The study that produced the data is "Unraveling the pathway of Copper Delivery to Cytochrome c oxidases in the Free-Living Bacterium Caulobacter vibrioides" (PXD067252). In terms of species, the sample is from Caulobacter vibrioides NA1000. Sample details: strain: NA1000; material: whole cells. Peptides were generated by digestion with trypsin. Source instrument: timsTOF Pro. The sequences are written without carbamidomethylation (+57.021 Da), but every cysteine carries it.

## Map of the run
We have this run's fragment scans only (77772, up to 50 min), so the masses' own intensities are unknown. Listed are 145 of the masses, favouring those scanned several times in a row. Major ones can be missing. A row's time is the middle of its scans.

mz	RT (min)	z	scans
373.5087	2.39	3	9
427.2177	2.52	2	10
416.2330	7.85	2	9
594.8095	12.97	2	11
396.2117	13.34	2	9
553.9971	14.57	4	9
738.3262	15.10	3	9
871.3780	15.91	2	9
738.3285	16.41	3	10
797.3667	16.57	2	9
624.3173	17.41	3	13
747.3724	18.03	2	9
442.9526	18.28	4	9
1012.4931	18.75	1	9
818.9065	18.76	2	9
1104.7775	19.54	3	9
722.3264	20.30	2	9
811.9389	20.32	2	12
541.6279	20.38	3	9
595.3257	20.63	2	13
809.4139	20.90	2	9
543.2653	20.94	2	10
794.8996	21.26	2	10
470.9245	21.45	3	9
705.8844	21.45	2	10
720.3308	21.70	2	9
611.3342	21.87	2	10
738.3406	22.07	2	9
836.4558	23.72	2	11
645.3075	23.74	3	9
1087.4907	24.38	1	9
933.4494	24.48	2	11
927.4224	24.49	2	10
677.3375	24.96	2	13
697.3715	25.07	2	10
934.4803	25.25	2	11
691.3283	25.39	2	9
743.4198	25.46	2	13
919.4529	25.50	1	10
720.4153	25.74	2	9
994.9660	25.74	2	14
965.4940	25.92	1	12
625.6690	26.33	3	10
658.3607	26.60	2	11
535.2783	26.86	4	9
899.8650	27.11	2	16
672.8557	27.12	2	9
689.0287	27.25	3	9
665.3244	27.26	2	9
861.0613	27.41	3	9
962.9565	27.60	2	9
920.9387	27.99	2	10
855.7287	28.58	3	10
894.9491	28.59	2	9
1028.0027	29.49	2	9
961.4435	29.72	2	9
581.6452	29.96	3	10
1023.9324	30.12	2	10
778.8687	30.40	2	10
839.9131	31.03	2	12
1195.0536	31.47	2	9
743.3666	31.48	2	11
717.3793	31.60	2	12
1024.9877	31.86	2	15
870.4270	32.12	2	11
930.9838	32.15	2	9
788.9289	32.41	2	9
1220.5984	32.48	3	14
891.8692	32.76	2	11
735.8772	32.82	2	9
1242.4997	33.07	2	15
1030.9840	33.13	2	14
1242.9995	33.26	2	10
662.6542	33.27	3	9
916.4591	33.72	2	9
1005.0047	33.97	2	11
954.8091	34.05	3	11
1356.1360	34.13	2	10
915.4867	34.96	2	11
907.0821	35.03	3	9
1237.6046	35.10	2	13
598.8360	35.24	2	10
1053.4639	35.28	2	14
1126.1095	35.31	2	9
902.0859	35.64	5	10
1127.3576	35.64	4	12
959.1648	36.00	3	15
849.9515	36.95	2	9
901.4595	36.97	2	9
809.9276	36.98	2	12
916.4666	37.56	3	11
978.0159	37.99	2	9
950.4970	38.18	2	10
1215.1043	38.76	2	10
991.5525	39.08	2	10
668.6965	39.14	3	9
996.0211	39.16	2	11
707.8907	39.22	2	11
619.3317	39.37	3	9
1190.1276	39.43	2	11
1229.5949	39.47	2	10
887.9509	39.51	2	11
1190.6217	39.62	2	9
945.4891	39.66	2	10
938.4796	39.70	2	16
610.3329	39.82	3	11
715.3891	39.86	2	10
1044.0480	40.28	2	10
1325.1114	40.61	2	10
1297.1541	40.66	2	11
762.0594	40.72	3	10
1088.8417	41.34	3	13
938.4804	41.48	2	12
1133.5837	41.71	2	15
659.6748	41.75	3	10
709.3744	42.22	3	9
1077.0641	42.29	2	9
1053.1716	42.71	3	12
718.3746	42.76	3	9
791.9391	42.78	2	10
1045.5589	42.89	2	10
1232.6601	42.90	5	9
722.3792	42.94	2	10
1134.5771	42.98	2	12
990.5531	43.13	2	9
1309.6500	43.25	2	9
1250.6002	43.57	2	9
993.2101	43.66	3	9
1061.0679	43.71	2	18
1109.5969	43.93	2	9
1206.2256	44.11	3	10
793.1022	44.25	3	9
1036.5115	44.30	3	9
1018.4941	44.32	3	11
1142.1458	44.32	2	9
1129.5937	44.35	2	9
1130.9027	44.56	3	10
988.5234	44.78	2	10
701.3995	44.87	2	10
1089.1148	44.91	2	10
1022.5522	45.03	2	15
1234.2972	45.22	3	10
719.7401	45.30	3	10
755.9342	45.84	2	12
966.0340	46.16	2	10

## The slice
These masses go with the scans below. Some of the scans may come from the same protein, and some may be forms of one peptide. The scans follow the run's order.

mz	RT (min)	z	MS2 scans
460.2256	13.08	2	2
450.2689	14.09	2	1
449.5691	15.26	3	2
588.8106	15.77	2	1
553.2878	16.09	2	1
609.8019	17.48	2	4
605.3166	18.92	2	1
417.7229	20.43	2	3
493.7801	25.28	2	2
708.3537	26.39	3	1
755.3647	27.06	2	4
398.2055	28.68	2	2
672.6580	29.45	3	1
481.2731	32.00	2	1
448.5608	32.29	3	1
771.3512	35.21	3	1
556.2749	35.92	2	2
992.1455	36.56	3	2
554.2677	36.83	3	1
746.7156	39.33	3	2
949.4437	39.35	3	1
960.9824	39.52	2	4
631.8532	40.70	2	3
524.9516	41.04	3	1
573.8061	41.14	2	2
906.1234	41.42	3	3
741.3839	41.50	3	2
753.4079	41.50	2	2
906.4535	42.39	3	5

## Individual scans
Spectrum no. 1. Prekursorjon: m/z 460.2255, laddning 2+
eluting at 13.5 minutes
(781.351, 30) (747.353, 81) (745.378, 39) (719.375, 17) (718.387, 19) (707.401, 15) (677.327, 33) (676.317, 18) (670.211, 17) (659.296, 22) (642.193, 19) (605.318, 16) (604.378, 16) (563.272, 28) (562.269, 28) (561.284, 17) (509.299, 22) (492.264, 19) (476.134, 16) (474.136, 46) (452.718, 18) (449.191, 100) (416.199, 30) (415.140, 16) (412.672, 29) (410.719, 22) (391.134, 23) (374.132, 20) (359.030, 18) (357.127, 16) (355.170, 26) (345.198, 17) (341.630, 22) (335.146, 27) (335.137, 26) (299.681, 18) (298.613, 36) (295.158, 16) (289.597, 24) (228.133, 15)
Candidate: ATANINCR [near certain]
Peak identities: 335.146 = y2 | 449.191 = y3 | 562.269 = y4 | 676.317 = y5 | 747.353 = y6 | 659.296 = y5-NH3

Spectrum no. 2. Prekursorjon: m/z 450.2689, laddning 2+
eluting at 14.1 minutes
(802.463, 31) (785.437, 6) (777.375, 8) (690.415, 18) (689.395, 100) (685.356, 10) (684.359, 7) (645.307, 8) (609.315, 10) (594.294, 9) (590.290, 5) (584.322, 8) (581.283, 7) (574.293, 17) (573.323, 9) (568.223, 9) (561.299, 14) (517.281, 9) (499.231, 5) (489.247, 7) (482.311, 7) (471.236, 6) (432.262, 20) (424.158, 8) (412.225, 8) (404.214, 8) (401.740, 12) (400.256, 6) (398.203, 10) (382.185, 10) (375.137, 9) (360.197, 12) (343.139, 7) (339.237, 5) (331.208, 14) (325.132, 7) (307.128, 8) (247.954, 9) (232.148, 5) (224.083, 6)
Candidate: PLKETVGR [near certain]
Peak identities: 331.208 = y3 | 432.262 = y4 | 561.299 = y5 | 689.395 = y6 | 802.463 = y7 | 401.740 = y7++ | 339.237 = b3 | 785.437 = y7-NH3

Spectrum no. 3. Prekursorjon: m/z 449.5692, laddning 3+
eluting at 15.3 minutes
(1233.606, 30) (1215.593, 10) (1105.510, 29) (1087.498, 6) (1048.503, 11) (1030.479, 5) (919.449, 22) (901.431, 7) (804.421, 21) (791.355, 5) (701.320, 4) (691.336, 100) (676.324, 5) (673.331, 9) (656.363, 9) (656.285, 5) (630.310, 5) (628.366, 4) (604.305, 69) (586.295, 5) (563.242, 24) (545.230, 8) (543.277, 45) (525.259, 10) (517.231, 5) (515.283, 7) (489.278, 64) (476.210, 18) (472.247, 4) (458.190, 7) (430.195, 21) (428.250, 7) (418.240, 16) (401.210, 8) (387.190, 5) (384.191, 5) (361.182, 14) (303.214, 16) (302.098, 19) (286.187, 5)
Candidate: LKGEDLSDADRK [near certain]
Peak identities: 303.214 = y2 | 418.240 = y3 | 489.278 = y4 | 604.305 = y5 | 691.336 = y6 | 804.421 = y7 | 919.449 = y8 | 1105.510 = y10 | 1233.606 = y11 | 428.250 = b4 | 543.277 = b5 | 656.363 = b6 | 286.187 = y2-NH3 | 401.210 = y3-NH3 | 472.247 = y4-NH3 | 586.295 = y5-H2O | 673.331 = y6-H2O | 901.431 = y8-H2O | 1030.479 = y9-H2O | 1087.498 = y10-H2O | 1215.593 = y11-H2O | 515.283 = a5 | 628.366 = a6 | 302.098 = int GED | 387.190 = int LSDA | 430.195 = int KGED

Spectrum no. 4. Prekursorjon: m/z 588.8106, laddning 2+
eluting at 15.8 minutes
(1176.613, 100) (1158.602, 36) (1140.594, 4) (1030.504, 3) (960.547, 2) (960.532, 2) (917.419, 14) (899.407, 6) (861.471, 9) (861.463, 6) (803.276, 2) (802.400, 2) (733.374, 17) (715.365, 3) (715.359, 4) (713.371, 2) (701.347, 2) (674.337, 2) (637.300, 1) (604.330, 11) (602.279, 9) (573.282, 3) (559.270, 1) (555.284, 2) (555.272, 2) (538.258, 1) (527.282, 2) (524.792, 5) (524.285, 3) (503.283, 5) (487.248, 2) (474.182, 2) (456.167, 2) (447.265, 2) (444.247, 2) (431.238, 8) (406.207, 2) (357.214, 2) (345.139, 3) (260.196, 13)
Candidate: ESVKETGADLK [near certain]
Peak identities: 260.196 = y2 | 503.283 = y5 | 604.330 = y6 | 733.374 = y7 | 861.471 = y8 | 431.238 = y8++ | 960.532 = y9 | 524.285 = y10++ | 444.247 = b4 | 573.282 = b5 | 674.337 = b6 | 802.400 = b8 | 917.419 = b9 | 1030.504 = b10 | 357.214 = y3-H2O | 715.359 = y7-H2O | 555.272 = b5-H2O | 899.407 = b9-H2O | 1176.613 = parent | 345.139 = int TGAD

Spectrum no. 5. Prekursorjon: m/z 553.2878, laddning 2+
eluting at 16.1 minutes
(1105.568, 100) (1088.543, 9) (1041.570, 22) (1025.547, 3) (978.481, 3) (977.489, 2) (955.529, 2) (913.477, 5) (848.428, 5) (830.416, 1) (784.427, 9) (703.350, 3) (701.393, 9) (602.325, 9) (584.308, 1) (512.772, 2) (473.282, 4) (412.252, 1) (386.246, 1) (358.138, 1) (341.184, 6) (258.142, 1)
Candidate: KEM[Oxidation]VEANLR [near certain]
Peak identities: 473.282 = y4 | 602.325 = y5 | 701.393 = y6 | 848.428 = y7 | 258.142 = b2 | 584.308 = y5-H2O | 784.427 = y7-CH4SO | 830.416 = y7-H2O | 913.477 = y8-CH4SO | 341.184 = b3-CH4SO | 1105.568 = parent

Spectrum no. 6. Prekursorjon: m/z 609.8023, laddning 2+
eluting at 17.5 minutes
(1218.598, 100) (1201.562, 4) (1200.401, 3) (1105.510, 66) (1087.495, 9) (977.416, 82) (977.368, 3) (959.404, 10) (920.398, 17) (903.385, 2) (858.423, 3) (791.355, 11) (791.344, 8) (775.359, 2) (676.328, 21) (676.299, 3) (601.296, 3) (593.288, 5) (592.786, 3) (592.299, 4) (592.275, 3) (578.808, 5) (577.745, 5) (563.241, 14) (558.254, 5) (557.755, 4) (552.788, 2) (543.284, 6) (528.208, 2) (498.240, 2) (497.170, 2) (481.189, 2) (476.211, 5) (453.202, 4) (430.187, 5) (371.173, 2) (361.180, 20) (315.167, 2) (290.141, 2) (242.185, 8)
Compared with scan 3, the neutral mass is about 128.10 Da lighter. Shared peaks include that scan's b5. Moved by the same mass: that scan's y3 to 290.141 (y2 here), y4 to 361.180 (y3 here), y5 to 476.211 (y4 here), y6 to 563.241 (y5 here), y7 to 676.328 (y6 here).
Candidate: LKGEDLSDADR [near certain]
Peak identities: 290.141 = y2 | 361.180 = y3 | 476.211 = y4 | 563.241 = y5 | 676.328 = y6 | 791.355 = y7 | 920.398 = y8 | 977.416 = y9 | 1105.510 = y10 | 242.185 = b2 | 543.284 = b5 | 858.423 = b8 | 903.385 = y8-NH3 | 959.404 = y9-H2O | 1087.495 = y10-H2O | 601.296 = parent-NH3++ | 1218.598 = parent | 315.167 = int KGE

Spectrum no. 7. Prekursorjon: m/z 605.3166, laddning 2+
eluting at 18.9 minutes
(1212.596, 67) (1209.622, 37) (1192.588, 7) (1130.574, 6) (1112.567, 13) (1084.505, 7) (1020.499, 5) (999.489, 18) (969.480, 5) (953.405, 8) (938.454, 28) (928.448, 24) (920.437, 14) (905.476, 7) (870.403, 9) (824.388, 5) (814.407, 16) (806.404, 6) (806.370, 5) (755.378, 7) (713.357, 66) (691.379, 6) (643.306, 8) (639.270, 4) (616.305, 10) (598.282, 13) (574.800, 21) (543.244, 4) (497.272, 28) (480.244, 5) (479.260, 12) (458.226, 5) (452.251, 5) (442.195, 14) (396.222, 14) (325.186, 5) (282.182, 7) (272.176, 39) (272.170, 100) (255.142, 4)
Candidate: PLANTPQTDPR [near certain]
Peak identities: 272.170 = y2 | 616.305 = y5 | 713.357 = y6 | 814.407 = y7 | 928.448 = y8 | 999.489 = y9 | 1112.567 = y10 | 282.182 = b3 | 396.222 = b4 | 497.272 = b5 | 938.454 = b9 | 255.142 = y2-NH3 | 479.260 = b5-H2O | 480.244 = b5-NH3 | 806.404 = b8-NH3 | 920.437 = b9-H2O | 1209.622 = parent | 442.195 = int PQTD

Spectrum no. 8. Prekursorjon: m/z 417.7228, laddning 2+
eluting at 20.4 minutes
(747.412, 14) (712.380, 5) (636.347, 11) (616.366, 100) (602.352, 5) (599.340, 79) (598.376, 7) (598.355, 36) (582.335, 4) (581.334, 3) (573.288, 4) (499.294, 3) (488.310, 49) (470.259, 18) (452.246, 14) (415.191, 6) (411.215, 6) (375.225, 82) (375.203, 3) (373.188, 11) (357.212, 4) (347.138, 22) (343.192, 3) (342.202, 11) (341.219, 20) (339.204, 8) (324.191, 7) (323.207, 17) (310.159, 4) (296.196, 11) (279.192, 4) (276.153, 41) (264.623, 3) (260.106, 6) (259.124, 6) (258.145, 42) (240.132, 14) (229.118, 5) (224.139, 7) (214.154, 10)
Candidate: SMQIVEK [near certain]
Peak identities: 276.153 = y2 | 375.225 = y3 | 488.310 = y4 | 616.366 = y5 | 747.412 = y6 | 347.138 = b3 | 258.145 = y2-H2O | 259.124 = y2-NH3 | 357.212 = y3-H2O | 598.355 = y5-H2O | 599.340 = y5-NH3 | 229.118 = int VE | 260.106 = int MQ | 324.191 = int IVE-H2O | 341.219 = int QIV | 342.202 = int IVE | 373.188 = int MQI | 470.259 = int QIVE

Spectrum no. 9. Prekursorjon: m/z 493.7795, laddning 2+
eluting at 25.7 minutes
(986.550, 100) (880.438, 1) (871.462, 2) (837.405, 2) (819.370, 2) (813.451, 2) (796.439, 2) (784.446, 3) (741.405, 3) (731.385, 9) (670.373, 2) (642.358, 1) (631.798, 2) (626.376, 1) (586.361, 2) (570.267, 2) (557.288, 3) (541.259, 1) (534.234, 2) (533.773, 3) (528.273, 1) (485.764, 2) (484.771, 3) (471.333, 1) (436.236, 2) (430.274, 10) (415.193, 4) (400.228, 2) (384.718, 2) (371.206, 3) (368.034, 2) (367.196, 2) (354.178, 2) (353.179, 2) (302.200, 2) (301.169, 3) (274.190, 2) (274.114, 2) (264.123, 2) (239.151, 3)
Candidate: VRDWLAAR [near certain]
Peak identities: 430.274 = y4 | 731.385 = y6 | 371.206 = b3 | 557.288 = b4 | 670.373 = b5 | 741.405 = b6 | 239.151 = b2-NH3 | 354.178 = b3-NH3 | 484.771 = parent-H2O++ | 986.550 = parent

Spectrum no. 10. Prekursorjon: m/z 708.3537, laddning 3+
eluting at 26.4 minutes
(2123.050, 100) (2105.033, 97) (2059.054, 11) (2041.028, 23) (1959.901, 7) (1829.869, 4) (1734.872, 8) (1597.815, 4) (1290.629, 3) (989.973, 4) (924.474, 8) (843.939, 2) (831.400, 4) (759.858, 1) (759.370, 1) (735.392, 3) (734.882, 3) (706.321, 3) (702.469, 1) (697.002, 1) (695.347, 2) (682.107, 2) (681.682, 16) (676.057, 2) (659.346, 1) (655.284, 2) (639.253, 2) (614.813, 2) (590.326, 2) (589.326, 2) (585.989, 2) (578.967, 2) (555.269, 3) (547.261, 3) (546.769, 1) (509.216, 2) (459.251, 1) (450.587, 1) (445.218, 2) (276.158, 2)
Candidate: QM[Oxidation]LHEIGREPTPEELAEK [very likely]
Peak identities: 276.158 = y2 | 589.326 = y5 | 734.882 = y13++ | 1597.815 = y14 | 1734.872 = y15 | 924.474 = y16++ | 655.284 = b5 | 509.216 = b4-NH3 | 546.769 = b9-H2O++ | 547.261 = b9-NH3++ | 1290.629 = b11-H2O | 759.370 = b13-NH3++ | 1829.869 = b16-H2O | 1959.901 = b17-NH3 | 2123.050 = parent

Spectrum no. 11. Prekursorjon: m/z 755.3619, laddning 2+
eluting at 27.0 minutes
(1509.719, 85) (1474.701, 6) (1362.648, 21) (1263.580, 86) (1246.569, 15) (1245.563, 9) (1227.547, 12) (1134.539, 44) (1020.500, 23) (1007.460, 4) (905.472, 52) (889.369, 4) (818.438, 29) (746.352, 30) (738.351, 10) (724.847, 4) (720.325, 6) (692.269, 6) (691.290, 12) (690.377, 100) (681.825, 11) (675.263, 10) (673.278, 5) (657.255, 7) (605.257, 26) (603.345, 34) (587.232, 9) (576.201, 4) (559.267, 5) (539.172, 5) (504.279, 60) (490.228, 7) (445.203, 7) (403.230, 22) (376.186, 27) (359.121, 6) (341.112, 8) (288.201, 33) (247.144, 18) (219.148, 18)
Candidate: FVENDSQSVTDIR [near certain]
Peak identities: 288.201 = y2 | 403.230 = y3 | 504.279 = y4 | 603.345 = y5 | 690.377 = y6 | 818.438 = y7 | 905.472 = y8 | 1020.500 = y9 | 1134.539 = y10 | 1263.580 = y11 | 1362.648 = y12 | 681.825 = y12++ | 247.144 = b2 | 376.186 = b3 | 490.228 = b4 | 605.257 = b5 | 559.267 = y10-NH3++ | 1245.563 = y11-H2O | 1246.569 = y11-NH3 | 675.263 = b6-NH3 | 889.369 = b8-H2O | 219.148 = a2 | 746.352 = parent-H2O++ | 1509.719 = parent | 341.112 = int END-H2O | 359.121 = int END

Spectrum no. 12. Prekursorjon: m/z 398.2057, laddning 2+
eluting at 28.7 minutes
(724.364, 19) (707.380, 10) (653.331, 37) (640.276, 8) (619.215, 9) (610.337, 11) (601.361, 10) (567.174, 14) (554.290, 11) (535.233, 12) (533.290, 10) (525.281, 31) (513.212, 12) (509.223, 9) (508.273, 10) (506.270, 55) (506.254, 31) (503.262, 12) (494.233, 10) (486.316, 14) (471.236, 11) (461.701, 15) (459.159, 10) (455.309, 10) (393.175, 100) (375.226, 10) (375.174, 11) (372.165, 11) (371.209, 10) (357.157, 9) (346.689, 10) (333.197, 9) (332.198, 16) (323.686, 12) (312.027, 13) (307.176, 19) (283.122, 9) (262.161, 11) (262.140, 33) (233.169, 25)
Candidate: AAFLMDK [near certain]
Peak identities: 262.140 = y2 | 393.175 = y3 | 506.270 = y4 | 653.331 = y5 | 724.364 = y6 | 375.174 = y3-H2O | 332.198 = int AFL

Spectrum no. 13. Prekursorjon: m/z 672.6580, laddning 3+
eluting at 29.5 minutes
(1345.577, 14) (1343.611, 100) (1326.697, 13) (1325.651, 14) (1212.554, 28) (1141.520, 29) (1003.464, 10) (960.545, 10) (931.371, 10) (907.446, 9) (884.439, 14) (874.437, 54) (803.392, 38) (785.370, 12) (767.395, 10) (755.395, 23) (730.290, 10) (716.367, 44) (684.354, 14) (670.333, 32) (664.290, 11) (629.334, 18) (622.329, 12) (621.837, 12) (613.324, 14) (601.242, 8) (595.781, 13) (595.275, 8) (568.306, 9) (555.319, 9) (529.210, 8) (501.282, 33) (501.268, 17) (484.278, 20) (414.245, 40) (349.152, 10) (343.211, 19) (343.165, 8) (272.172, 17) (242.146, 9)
Candidate: VLAEAEAAEEEASSQSAAPR [near certain]
Peak identities: 272.172 = y2 | 343.211 = y3 | 414.245 = y4 | 501.282 = y5 | 629.334 = y6 | 716.367 = y7 | 803.392 = y8 | 874.437 = y9 | 1003.464 = y10 | 484.278 = b5 | 613.324 = b6 | 684.354 = b7 | 755.395 = b8 | 884.439 = b9

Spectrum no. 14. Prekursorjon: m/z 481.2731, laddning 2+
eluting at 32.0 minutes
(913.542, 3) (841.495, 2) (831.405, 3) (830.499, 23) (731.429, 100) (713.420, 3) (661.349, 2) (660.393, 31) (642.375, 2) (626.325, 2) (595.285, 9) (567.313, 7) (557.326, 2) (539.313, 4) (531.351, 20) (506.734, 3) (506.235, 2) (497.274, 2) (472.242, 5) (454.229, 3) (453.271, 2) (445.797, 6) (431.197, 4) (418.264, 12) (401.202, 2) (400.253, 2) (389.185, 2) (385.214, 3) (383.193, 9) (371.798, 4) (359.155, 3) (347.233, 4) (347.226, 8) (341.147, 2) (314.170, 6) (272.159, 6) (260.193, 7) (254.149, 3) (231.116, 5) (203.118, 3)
Candidate: MVAEIASLK [near certain]
Peak identities: 347.226 = y3 | 418.264 = y4 | 531.351 = y5 | 660.393 = y6 | 731.429 = y7 | 830.499 = y8 | 231.116 = b2 | 431.197 = b4 | 400.253 = y4-H2O | 713.420 = y7-H2O | 254.149 = int IAS-H2O | 272.159 = int IAS | 314.170 = int AEI | 401.202 = int EIAS

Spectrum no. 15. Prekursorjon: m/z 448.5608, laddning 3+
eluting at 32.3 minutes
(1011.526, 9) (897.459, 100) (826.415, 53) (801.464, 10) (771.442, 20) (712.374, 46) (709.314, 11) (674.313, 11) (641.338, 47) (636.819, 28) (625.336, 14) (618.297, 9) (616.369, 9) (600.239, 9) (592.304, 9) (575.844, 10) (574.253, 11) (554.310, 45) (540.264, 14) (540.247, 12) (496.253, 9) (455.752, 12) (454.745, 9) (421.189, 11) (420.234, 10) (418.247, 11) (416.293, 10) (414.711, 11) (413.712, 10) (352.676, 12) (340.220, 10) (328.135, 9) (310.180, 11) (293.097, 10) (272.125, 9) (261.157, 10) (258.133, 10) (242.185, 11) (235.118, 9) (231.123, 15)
Candidate: ADFLANASHELR [near certain]
Peak identities: 554.310 = y4 | 641.338 = y5 | 712.374 = y6 | 826.415 = y7 | 413.712 = y7++ | 897.459 = y8 | 636.819 = y11++

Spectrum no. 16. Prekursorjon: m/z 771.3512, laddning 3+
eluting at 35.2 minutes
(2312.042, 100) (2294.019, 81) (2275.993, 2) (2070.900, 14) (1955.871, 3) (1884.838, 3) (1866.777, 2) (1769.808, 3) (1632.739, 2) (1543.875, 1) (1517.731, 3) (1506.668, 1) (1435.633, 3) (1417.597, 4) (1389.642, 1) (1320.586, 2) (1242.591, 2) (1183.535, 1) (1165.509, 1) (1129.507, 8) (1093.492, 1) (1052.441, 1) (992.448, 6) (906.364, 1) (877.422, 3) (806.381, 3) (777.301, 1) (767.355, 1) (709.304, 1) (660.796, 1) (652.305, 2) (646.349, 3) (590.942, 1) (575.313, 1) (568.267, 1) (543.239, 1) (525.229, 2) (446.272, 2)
Candidate: QLDADHDQFLHDACAELASR [near certain]
Peak identities: 446.272 = y4 | 575.313 = y5 | 646.349 = y6 | 806.381 = y7 | 877.422 = y8 | 992.448 = y9 | 1129.507 = y10 | 1242.591 = y11 | 1389.642 = y12 | 1517.731 = y13 | 1632.739 = y14 | 1769.808 = y15 | 1884.838 = y16 | 1955.871 = y17 | 2070.900 = y18 | 543.239 = b5 | 1183.535 = b10 | 1320.586 = b11 | 660.796 = b11++ | 1435.633 = b12 | 1506.668 = b13 | 1866.777 = b16 | 525.229 = b5-H2O | 777.301 = b7-H2O | 906.364 = b8-NH3 | 1052.441 = b9-H2O | 1165.509 = b10-H2O | 1417.597 = b12-H2O | 709.304 = b12-H2O++ | 2312.042 = parent

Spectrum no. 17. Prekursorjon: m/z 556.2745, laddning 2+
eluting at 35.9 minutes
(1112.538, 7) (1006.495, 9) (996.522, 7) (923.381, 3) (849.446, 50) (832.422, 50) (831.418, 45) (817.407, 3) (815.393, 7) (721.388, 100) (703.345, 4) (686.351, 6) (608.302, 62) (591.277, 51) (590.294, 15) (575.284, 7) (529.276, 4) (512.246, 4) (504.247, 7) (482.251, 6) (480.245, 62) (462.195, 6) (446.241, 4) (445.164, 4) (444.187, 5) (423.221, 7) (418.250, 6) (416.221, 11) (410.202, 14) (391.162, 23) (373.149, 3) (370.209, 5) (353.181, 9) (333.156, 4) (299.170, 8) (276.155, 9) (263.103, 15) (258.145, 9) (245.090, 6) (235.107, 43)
Candidate: DFQLQGFEK [near certain]
Peak identities: 276.155 = y2 | 423.221 = y3 | 480.245 = y4 | 608.302 = y5 | 721.388 = y6 | 849.446 = y7 | 996.522 = y8 | 263.103 = b2 | 391.162 = b3 | 504.247 = b4 | 258.145 = y2-H2O | 590.294 = y5-H2O | 591.277 = y5-NH3 | 832.422 = y7-NH3 | 416.221 = y7-H2O++ | 245.090 = b2-H2O | 373.149 = b3-H2O | 235.107 = a2 | 299.170 = int LQG | 333.156 = int QGF | 370.209 = int QLQ | 446.241 = int LQGF | 462.195 = int QGFE

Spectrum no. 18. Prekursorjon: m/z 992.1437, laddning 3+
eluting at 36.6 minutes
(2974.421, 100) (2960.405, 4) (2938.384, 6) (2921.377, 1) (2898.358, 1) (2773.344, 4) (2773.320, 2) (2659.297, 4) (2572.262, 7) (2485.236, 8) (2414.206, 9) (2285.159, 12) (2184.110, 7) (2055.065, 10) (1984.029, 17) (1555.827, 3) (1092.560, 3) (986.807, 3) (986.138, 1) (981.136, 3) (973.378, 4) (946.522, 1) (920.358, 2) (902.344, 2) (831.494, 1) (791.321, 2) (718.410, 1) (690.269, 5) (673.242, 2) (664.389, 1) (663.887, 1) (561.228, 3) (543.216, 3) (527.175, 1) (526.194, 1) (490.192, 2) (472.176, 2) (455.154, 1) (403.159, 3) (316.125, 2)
Candidate: SNNSSAETEAPETTGGDGPLLDLTDAGVKK [very likely]
Peak identities: 718.410 = y7 | 831.494 = y8 | 946.522 = y9 | 663.887 = y13++ | 1555.827 = y16 | 1984.029 = y20 | 2055.065 = y21 | 2184.110 = y22 | 1092.560 = y22++ | 2285.159 = y23 | 2414.206 = y24 | 2485.236 = y25 | 2572.262 = y26 | 2659.297 = y27 | 2773.344 = y28 | 316.125 = b3 | 403.159 = b4 | 490.192 = b5 | 561.228 = b6 | 690.269 = b7 | 791.321 = b8 | 920.358 = b9 | 472.176 = b5-H2O | 543.216 = b6-H2O | 673.242 = b7-NH3 | 902.344 = b9-H2O | 986.138 = parent-H2O+++ | 2974.421 = parent | 664.389 = y13++ M+1

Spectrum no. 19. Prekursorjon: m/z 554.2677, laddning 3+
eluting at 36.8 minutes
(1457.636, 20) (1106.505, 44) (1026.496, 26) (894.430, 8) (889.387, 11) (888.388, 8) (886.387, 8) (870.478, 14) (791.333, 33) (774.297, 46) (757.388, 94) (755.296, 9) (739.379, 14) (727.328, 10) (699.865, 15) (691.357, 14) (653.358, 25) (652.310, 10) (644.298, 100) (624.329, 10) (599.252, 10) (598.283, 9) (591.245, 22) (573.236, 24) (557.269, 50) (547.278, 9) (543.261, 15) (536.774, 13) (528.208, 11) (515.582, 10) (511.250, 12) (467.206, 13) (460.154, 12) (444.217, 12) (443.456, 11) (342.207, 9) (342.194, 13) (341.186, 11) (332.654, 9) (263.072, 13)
Candidate: DM[Oxidation]NTLAEILSSEHGK [near certain]
Peak identities: 557.269 = y5 | 644.298 = y6 | 757.388 = y7 | 870.478 = y8 | 699.865 = y13++ | 263.072 = b2 | 591.245 = b5 | 791.333 = b7 | 1457.636 = b13 | 739.379 = y7-H2O | 691.357 = y13-NH3++ | 460.154 = b4-H2O | 573.236 = b5-H2O | 598.283 = b6-CH4SO | 727.328 = b7-CH4SO | 774.297 = b7-NH3 | 886.387 = b8-H2O

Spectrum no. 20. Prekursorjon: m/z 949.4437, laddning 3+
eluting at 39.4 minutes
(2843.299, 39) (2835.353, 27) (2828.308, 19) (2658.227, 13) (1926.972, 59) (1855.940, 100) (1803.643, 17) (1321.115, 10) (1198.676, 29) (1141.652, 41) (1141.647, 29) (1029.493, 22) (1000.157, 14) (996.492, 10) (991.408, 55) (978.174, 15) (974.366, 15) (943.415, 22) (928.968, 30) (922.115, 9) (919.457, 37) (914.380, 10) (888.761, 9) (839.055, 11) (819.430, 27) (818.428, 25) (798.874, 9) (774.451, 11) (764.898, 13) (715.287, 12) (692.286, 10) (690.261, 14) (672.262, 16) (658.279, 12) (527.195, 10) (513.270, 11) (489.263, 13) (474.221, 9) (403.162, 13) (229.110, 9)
Relative to scan 18, the neutral mass is about 128.10 Da lighter. The peaks in common include that scan's b4 and b7. Shifted by that mass: that scan's y9 to 818.428 (y8 here), y20 to 1855.940 (y19 here), y21 to 1926.972 (y20 here).
Candidate: SNNSSAETEAPETTGGDGPLLDLTDAGVK [very likely]
Peak identities: 489.263 = y5 | 818.428 = y8 | 1141.647 = y11 | 1198.676 = y12 | 764.898 = y16++ | 1855.940 = y19 | 1926.972 = y20 | 403.162 = b4 | 690.261 = b7 | 991.408 = b10 | 919.457 = y19-H2O++ | 672.262 = b7-H2O | 974.366 = b10-NH3

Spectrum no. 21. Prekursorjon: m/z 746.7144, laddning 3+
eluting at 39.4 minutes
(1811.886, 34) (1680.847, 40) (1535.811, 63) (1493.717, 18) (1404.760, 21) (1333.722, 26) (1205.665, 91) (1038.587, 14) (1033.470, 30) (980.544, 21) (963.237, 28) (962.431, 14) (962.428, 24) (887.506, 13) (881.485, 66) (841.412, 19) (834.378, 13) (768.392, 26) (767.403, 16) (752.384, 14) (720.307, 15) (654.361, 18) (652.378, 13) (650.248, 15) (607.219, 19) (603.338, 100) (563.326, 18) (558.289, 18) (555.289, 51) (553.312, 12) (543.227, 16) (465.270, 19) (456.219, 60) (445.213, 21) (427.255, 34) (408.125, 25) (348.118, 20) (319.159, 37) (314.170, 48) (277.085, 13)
Candidate: LAELMM[Oxidation]EAGAPAGVLNVVHGDK [likely]; or LAELM[Oxidation]MEAGAPAGVLNVVHGDK [long shot]
The doubt is over which residue is modified.
Peak identities under the best match: 319.159 = y3 | 456.219 = y4 | 555.289 = y5 | 654.361 = y6 | 768.392 = y7 | 881.485 = y8 | 980.544 = y9 | 1205.665 = y12 | 603.338 = y12++ | 1333.722 = y14 | 1404.760 = y15 | 767.403 = y16++ | 1680.847 = y17 | 1811.886 = y18 | 314.170 = b3 | 427.255 = b4 | 558.289 = b5 | 834.378 = b7 | 962.431 = b9 | 1033.470 = b10 | 841.412 = b8-CH4SO | 277.085 = int M[Oxidation]E | 408.125 = int MM[Oxidation]E | 445.213 = int AELM

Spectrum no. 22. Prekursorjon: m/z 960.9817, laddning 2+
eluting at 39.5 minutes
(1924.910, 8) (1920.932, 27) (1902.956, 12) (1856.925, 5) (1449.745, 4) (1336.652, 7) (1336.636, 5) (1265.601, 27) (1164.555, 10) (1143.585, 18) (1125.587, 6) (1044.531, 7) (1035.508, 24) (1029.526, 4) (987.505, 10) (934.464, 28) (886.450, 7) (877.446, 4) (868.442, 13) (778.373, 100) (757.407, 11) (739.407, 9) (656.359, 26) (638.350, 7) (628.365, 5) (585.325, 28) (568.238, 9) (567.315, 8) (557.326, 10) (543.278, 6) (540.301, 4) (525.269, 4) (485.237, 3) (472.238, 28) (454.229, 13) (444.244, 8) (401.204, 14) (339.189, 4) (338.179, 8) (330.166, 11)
Candidate: SEIAALATETGVPIDDYR [near certain]
Peak identities: 338.179 = y2 | 568.238 = y4 | 778.373 = y6 | 877.446 = y7 | 934.464 = y8 | 1035.508 = y9 | 1164.555 = y10 | 1265.601 = y11 | 1336.636 = y12 | 1449.745 = y13 | 330.166 = b3 | 401.204 = b4 | 472.238 = b5 | 585.325 = b6 | 656.359 = b7 | 757.407 = b8 | 886.450 = b9 | 987.505 = b10 | 1044.531 = b11 | 1143.585 = b12 | 454.229 = b5-H2O | 567.315 = b6-H2O | 638.350 = b7-H2O | 739.407 = b8-H2O | 868.442 = b9-H2O | 1125.587 = b12-H2O | 444.244 = a5 | 557.326 = a6 | 628.365 = a7

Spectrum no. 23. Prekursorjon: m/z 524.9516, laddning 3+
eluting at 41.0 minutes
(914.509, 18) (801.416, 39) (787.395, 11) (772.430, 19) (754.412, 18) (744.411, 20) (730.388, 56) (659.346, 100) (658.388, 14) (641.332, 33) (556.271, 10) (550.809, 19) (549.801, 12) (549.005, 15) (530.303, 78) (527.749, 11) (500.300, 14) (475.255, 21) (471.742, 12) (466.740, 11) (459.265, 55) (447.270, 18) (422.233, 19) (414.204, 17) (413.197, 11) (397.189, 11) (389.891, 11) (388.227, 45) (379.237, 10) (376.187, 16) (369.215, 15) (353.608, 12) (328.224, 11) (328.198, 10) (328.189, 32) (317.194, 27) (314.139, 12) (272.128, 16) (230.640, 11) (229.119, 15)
Candidate: VEVFPSLAAEAAAAAR [near certain]
Peak identities: 317.194 = y3 | 388.227 = y4 | 459.265 = y5 | 530.303 = y6 | 730.388 = y8 | 801.416 = y9 | 549.801 = y12++ | 229.119 = b2 | 328.189 = b3 | 475.255 = b4 | 659.346 = b6 | 772.430 = b7 | 914.509 = b9 | 641.332 = b6-H2O | 754.412 = b7-H2O | 369.215 = int PSLA | 376.187 = int EVF

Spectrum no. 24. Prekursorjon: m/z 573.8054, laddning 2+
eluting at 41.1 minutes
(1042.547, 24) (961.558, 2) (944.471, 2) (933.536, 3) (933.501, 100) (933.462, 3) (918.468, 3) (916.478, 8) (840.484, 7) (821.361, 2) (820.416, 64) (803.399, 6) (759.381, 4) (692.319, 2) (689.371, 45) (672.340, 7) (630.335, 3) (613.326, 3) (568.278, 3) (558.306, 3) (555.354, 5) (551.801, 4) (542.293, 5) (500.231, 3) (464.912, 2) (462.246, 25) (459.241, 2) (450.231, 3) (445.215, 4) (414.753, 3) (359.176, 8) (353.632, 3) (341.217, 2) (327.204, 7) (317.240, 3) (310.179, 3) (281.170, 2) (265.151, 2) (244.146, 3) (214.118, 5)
Candidate: NVLMNLWTR [near certain]
Peak identities: 462.246 = y3 | 689.371 = y5 | 820.416 = y6 | 933.501 = y7 | 214.118 = b2 | 327.204 = b3 | 445.215 = y3-NH3 | 558.306 = y4-NH3 | 672.340 = y5-NH3 | 803.399 = y6-NH3 | 916.478 = y7-NH3 | 310.179 = b3-NH3 | 359.176 = int LMN

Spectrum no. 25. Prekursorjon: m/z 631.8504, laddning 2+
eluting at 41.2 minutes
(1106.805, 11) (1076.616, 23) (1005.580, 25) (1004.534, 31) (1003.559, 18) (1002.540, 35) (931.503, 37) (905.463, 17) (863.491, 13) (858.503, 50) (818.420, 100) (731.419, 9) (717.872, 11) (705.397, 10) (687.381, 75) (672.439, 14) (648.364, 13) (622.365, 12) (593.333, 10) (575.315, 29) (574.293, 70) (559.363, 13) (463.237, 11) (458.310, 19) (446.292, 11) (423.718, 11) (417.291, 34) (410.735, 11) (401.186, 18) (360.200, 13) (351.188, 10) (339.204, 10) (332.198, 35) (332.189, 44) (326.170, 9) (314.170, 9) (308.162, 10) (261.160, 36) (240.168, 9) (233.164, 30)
Candidate: FLAIMLAQAER [near certain]
Peak identities: 574.293 = y5 | 687.381 = y6 | 818.420 = y7 | 931.503 = y8 | 1002.540 = y9 | 261.160 = b2 | 332.198 = b3 | 233.164 = a2
Probably co-isolated: APGVLGHSVAFGELTIVAR (3+, m/z 632.02): 458.310 = y4 | 672.439 = y6 | 858.503 = y8 | 1005.580 = y9 | 1076.616 = y10

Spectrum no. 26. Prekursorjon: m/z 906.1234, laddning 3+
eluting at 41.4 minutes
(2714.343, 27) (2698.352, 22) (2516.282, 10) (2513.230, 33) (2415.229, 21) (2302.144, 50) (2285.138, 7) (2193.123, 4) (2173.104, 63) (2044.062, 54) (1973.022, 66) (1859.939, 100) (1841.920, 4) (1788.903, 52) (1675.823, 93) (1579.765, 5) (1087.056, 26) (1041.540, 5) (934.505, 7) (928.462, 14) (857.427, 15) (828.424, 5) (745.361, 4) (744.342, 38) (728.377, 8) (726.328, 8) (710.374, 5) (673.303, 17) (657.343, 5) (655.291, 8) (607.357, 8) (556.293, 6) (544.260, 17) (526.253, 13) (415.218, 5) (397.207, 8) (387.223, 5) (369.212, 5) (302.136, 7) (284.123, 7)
Candidate: AETLEEAIALPSEHQYGNGVAIFTR [very likely]
Peak identities: 607.357 = y5 | 934.505 = y9 | 1675.823 = y15 | 1788.903 = y16 | 1859.939 = y17 | 1973.022 = y18 | 2044.062 = y19 | 2173.104 = y20 | 1087.056 = y20++ | 2302.144 = y21 | 2415.229 = y22 | 2516.282 = y23 | 302.136 = b3 | 415.218 = b4 | 544.260 = b5 | 673.303 = b6 | 744.342 = b7 | 857.427 = b8 | 928.462 = b9 | 1041.540 = b10 | 1841.920 = y17-H2O | 2285.138 = y21-NH3 | 284.123 = b3-H2O | 397.207 = b4-H2O | 526.253 = b5-H2O | 655.291 = b6-H2O | 726.328 = b7-H2O | 387.223 = a4 | 369.212 = int ALPS

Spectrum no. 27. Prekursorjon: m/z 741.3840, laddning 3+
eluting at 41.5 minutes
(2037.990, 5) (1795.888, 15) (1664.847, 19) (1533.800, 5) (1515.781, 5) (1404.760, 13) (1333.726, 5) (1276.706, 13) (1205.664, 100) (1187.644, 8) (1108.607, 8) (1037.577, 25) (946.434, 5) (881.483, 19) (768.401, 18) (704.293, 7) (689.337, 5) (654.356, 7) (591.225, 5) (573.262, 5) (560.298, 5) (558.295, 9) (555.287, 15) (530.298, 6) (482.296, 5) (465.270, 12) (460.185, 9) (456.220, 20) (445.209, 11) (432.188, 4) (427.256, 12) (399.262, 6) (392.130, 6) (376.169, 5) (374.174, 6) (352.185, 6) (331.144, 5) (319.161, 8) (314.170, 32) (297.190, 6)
Candidate: LAELMMEAGAPAGVLNVVHGDK [near certain]
Peak identities: 319.161 = y3 | 456.220 = y4 | 555.287 = y5 | 654.356 = y6 | 768.401 = y7 | 881.483 = y8 | 1037.577 = y10 | 1108.607 = y11 | 1205.664 = y12 | 1276.706 = y13 | 1333.726 = y14 | 1404.760 = y15 | 1533.800 = y16 | 1664.847 = y17 | 1795.888 = y18 | 2037.990 = y20 | 314.170 = b3 | 427.256 = b4 | 558.295 = b5 | 689.337 = b6 | 946.434 = b9 | 1187.644 = y12-H2O | 1515.781 = y16-H2O | 399.262 = a4 | 530.298 = a5 | 374.174 = int ELM | 392.130 = int MME | 445.209 = int AELM

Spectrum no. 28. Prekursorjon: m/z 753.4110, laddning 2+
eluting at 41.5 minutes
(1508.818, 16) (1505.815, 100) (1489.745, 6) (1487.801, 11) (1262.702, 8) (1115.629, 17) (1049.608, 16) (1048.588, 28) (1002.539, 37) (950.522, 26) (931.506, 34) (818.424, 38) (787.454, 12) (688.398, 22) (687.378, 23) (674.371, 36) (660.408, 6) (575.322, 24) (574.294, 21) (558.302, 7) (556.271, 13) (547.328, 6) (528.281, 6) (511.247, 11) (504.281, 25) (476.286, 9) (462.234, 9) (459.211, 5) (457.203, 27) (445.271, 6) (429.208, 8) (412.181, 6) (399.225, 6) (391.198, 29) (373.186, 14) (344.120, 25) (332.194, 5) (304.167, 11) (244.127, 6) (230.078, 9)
Compared with scan 25, this peptide measures about 243.12 Da heavier. Recurring here: that scan's y5, y6, y7, y8 and y9. Moved by the same mass: scan 25's b2 to 504.281 (b4 here), b3 to 575.322 (b5 here).
Candidate: DKFLAIMLAQAER [near certain]
Peak identities: 304.167 = y2 | 574.294 = y5 | 687.378 = y6 | 818.424 = y7 | 931.506 = y8 | 1002.539 = y9 | 1115.629 = y10 | 1262.702 = y11 | 244.127 = b2 | 391.198 = b3 | 504.281 = b4 | 575.322 = b5 | 688.398 = b6 | 373.186 = b3-H2O | 558.302 = b5-NH3 | 476.286 = a4 | 547.328 = a5 | 660.408 = a6 | 1505.815 = parent

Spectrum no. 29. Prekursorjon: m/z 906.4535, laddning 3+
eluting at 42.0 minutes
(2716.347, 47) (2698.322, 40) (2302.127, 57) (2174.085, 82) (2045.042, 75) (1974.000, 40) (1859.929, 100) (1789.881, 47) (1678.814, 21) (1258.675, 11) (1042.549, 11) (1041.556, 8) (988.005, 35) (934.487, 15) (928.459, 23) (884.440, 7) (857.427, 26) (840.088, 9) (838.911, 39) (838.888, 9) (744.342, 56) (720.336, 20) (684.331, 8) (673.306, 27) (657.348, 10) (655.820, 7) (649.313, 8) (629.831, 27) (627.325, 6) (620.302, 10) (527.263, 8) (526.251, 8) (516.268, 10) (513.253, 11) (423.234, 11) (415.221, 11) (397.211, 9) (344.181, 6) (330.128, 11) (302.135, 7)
Relative to scan 26, this peptide measures about 0.99 Da heavier. The peaks in common include scan 26's b3, b4, b6, b7, b8, b9 and b10. Shifted by that mass: that scan's y16 to 1789.881, y18 to 1974.000, y19 to 2045.042, y20 to 2174.085.
Candidate: AETLEEAIALPSEHQYGN[Deamidated]GVAIFTR [likely]; or AETLEEAIALPSEHQ[Deamidated]YGNGVAIFTR [long shot]
The doubt is over which residue is modified.
Peak identities under the best match: 423.234 = y3 | 838.911 = y15++ | 1789.881 = y16 | 1974.000 = y18 | 2045.042 = y19 | 2174.085 = y20 | 302.135 = b3 | 415.221 = b4 | 673.306 = b6 | 744.342 = b7 | 857.427 = b8 | 928.459 = b9 | 1041.556 = b10 | 397.211 = b4-H2O | 526.251 = b5-H2O | 330.128 = int EEA | 344.181 = int ETL

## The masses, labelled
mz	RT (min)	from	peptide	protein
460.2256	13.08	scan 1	ATANINCR	N-acyl-L-amino acid amidohydrolase (A0A0H3CEN1)
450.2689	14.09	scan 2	PLKETVGR	phoR
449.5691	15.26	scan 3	LKGEDLSDADRK	rpoD
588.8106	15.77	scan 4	ESVKETGADLK	Conserved cell surface protein (A0A0H3C471)
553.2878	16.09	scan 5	KEM[Oxidation]VEANLR	rpoD
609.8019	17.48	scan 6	LKGEDLSDADR	rpoD
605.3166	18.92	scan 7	PLANTPQTDPR	phoR
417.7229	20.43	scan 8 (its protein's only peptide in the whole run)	SMQIVEK	tig (rests on one peptide)
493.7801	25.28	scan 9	VRDWLAAR	czcD
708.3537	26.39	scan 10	QM[Oxidation]LHEIGREPTPEELAEK	rpoD
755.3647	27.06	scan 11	FVENDSQSVTDIR	rpoD
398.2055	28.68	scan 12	AAFLMDK	Ferrous iron transport protein B (A0A0H3C5G5)
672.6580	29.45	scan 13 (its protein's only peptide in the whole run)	VLAEAEAAEEEASSQSAAPR	LysR family transcriptional regulator (A0A258D6K6) (rests on one peptide)
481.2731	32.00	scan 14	MVAEIASLK	methylmalonate-semialdehyde dehydrogenase (CoA acylating) (A0A0H3CA89)
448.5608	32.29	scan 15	ADFLANASHELR	phoR
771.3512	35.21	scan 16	QLDADHDQFLHDACAELASR	czcD
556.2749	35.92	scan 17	DFQLQGFEK	methylmalonate-semialdehyde dehydrogenase (CoA acylating) (A0A0H3CA89)
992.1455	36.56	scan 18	SNNSSAETEAPETTGGDGPLLDLTDAGVKK	rpoD
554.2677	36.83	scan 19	DM[Oxidation]NTLAEILSSEHGK	methylmalonate-semialdehyde dehydrogenase (CoA acylating) (A0A0H3CA89)
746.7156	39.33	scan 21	LAELMM[Oxidation]EAGAPAGVLNVVHGDK (site uncertain)	methylmalonate-semialdehyde dehydrogenase (CoA acylating) (A0A0H3CA89)
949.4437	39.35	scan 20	SNNSSAETEAPETTGGDGPLLDLTDAGVK	rpoD
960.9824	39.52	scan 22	SEIAALATETGVPIDDYR	rpoD
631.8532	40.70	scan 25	FLAIMLAQAER	phoR
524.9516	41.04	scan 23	VEVFPSLAAEAAAAAR	phoR
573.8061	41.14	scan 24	NVLMNLWTR	Ferrous iron transport protein B (A0A0H3C5G5)
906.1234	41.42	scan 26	AETLEEAIALPSEHQYGNGVAIFTR	methylmalonate-semialdehyde dehydrogenase (CoA acylating) (A0A0H3CA89)
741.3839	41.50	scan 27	LAELMMEAGAPAGVLNVVHGDK	methylmalonate-semialdehyde dehydrogenase (CoA acylating) (A0A0H3CA89)
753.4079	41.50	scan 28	DKFLAIMLAQAER	phoR
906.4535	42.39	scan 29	AETLEEAIALPSEHQYGN[Deamidated]GVAIFTR (site uncertain)	methylmalonate-semialdehyde dehydrogenase (CoA acylating) (A0A0H3CA89)

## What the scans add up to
- Scans 2, 7, 15, 23, 25 and 28: 6 peptides of histidine kinase (phoR, A0A0H3C6G0). These scans cover residues 2-12, 174-181, 203-214, 239-251 and 343-358 of its 471 residues.
- Scans 3, 5, 6, 10, 11, 18, 20 and 22: 8 peptides of RNA polymerase sigma factor RpoD (rpoD, P52324). These scans cover residues 2-31, 272-283, 368-398, 416-424 and 508-525 of its 652 residues.
- Scans 9 and 16: 2 peptides of Cobalt-zinc-cadmium resistance protein czcD (czcD, A0A0H3C394). These scans cover residues 260-267 and 295-314 of its 341 residues.
- Scans 12 and 24: 2 peptides of Ferrous iron transport protein B (CCNA_00749, A0A0H3C5G5). These scans cover residues 325-331 and 456-464 of its 631 residues.
- Scans 14, 17, 19, 21, 26, 27 and 29: 5 peptides of methylmalonate-semialdehyde dehydrogenase (CoA acylating) (CCNA_02357, A0A0H3CA89). These scans cover residues 79-93, 185-206, 302-310, 353-361 and 394-418 of its 498 residues.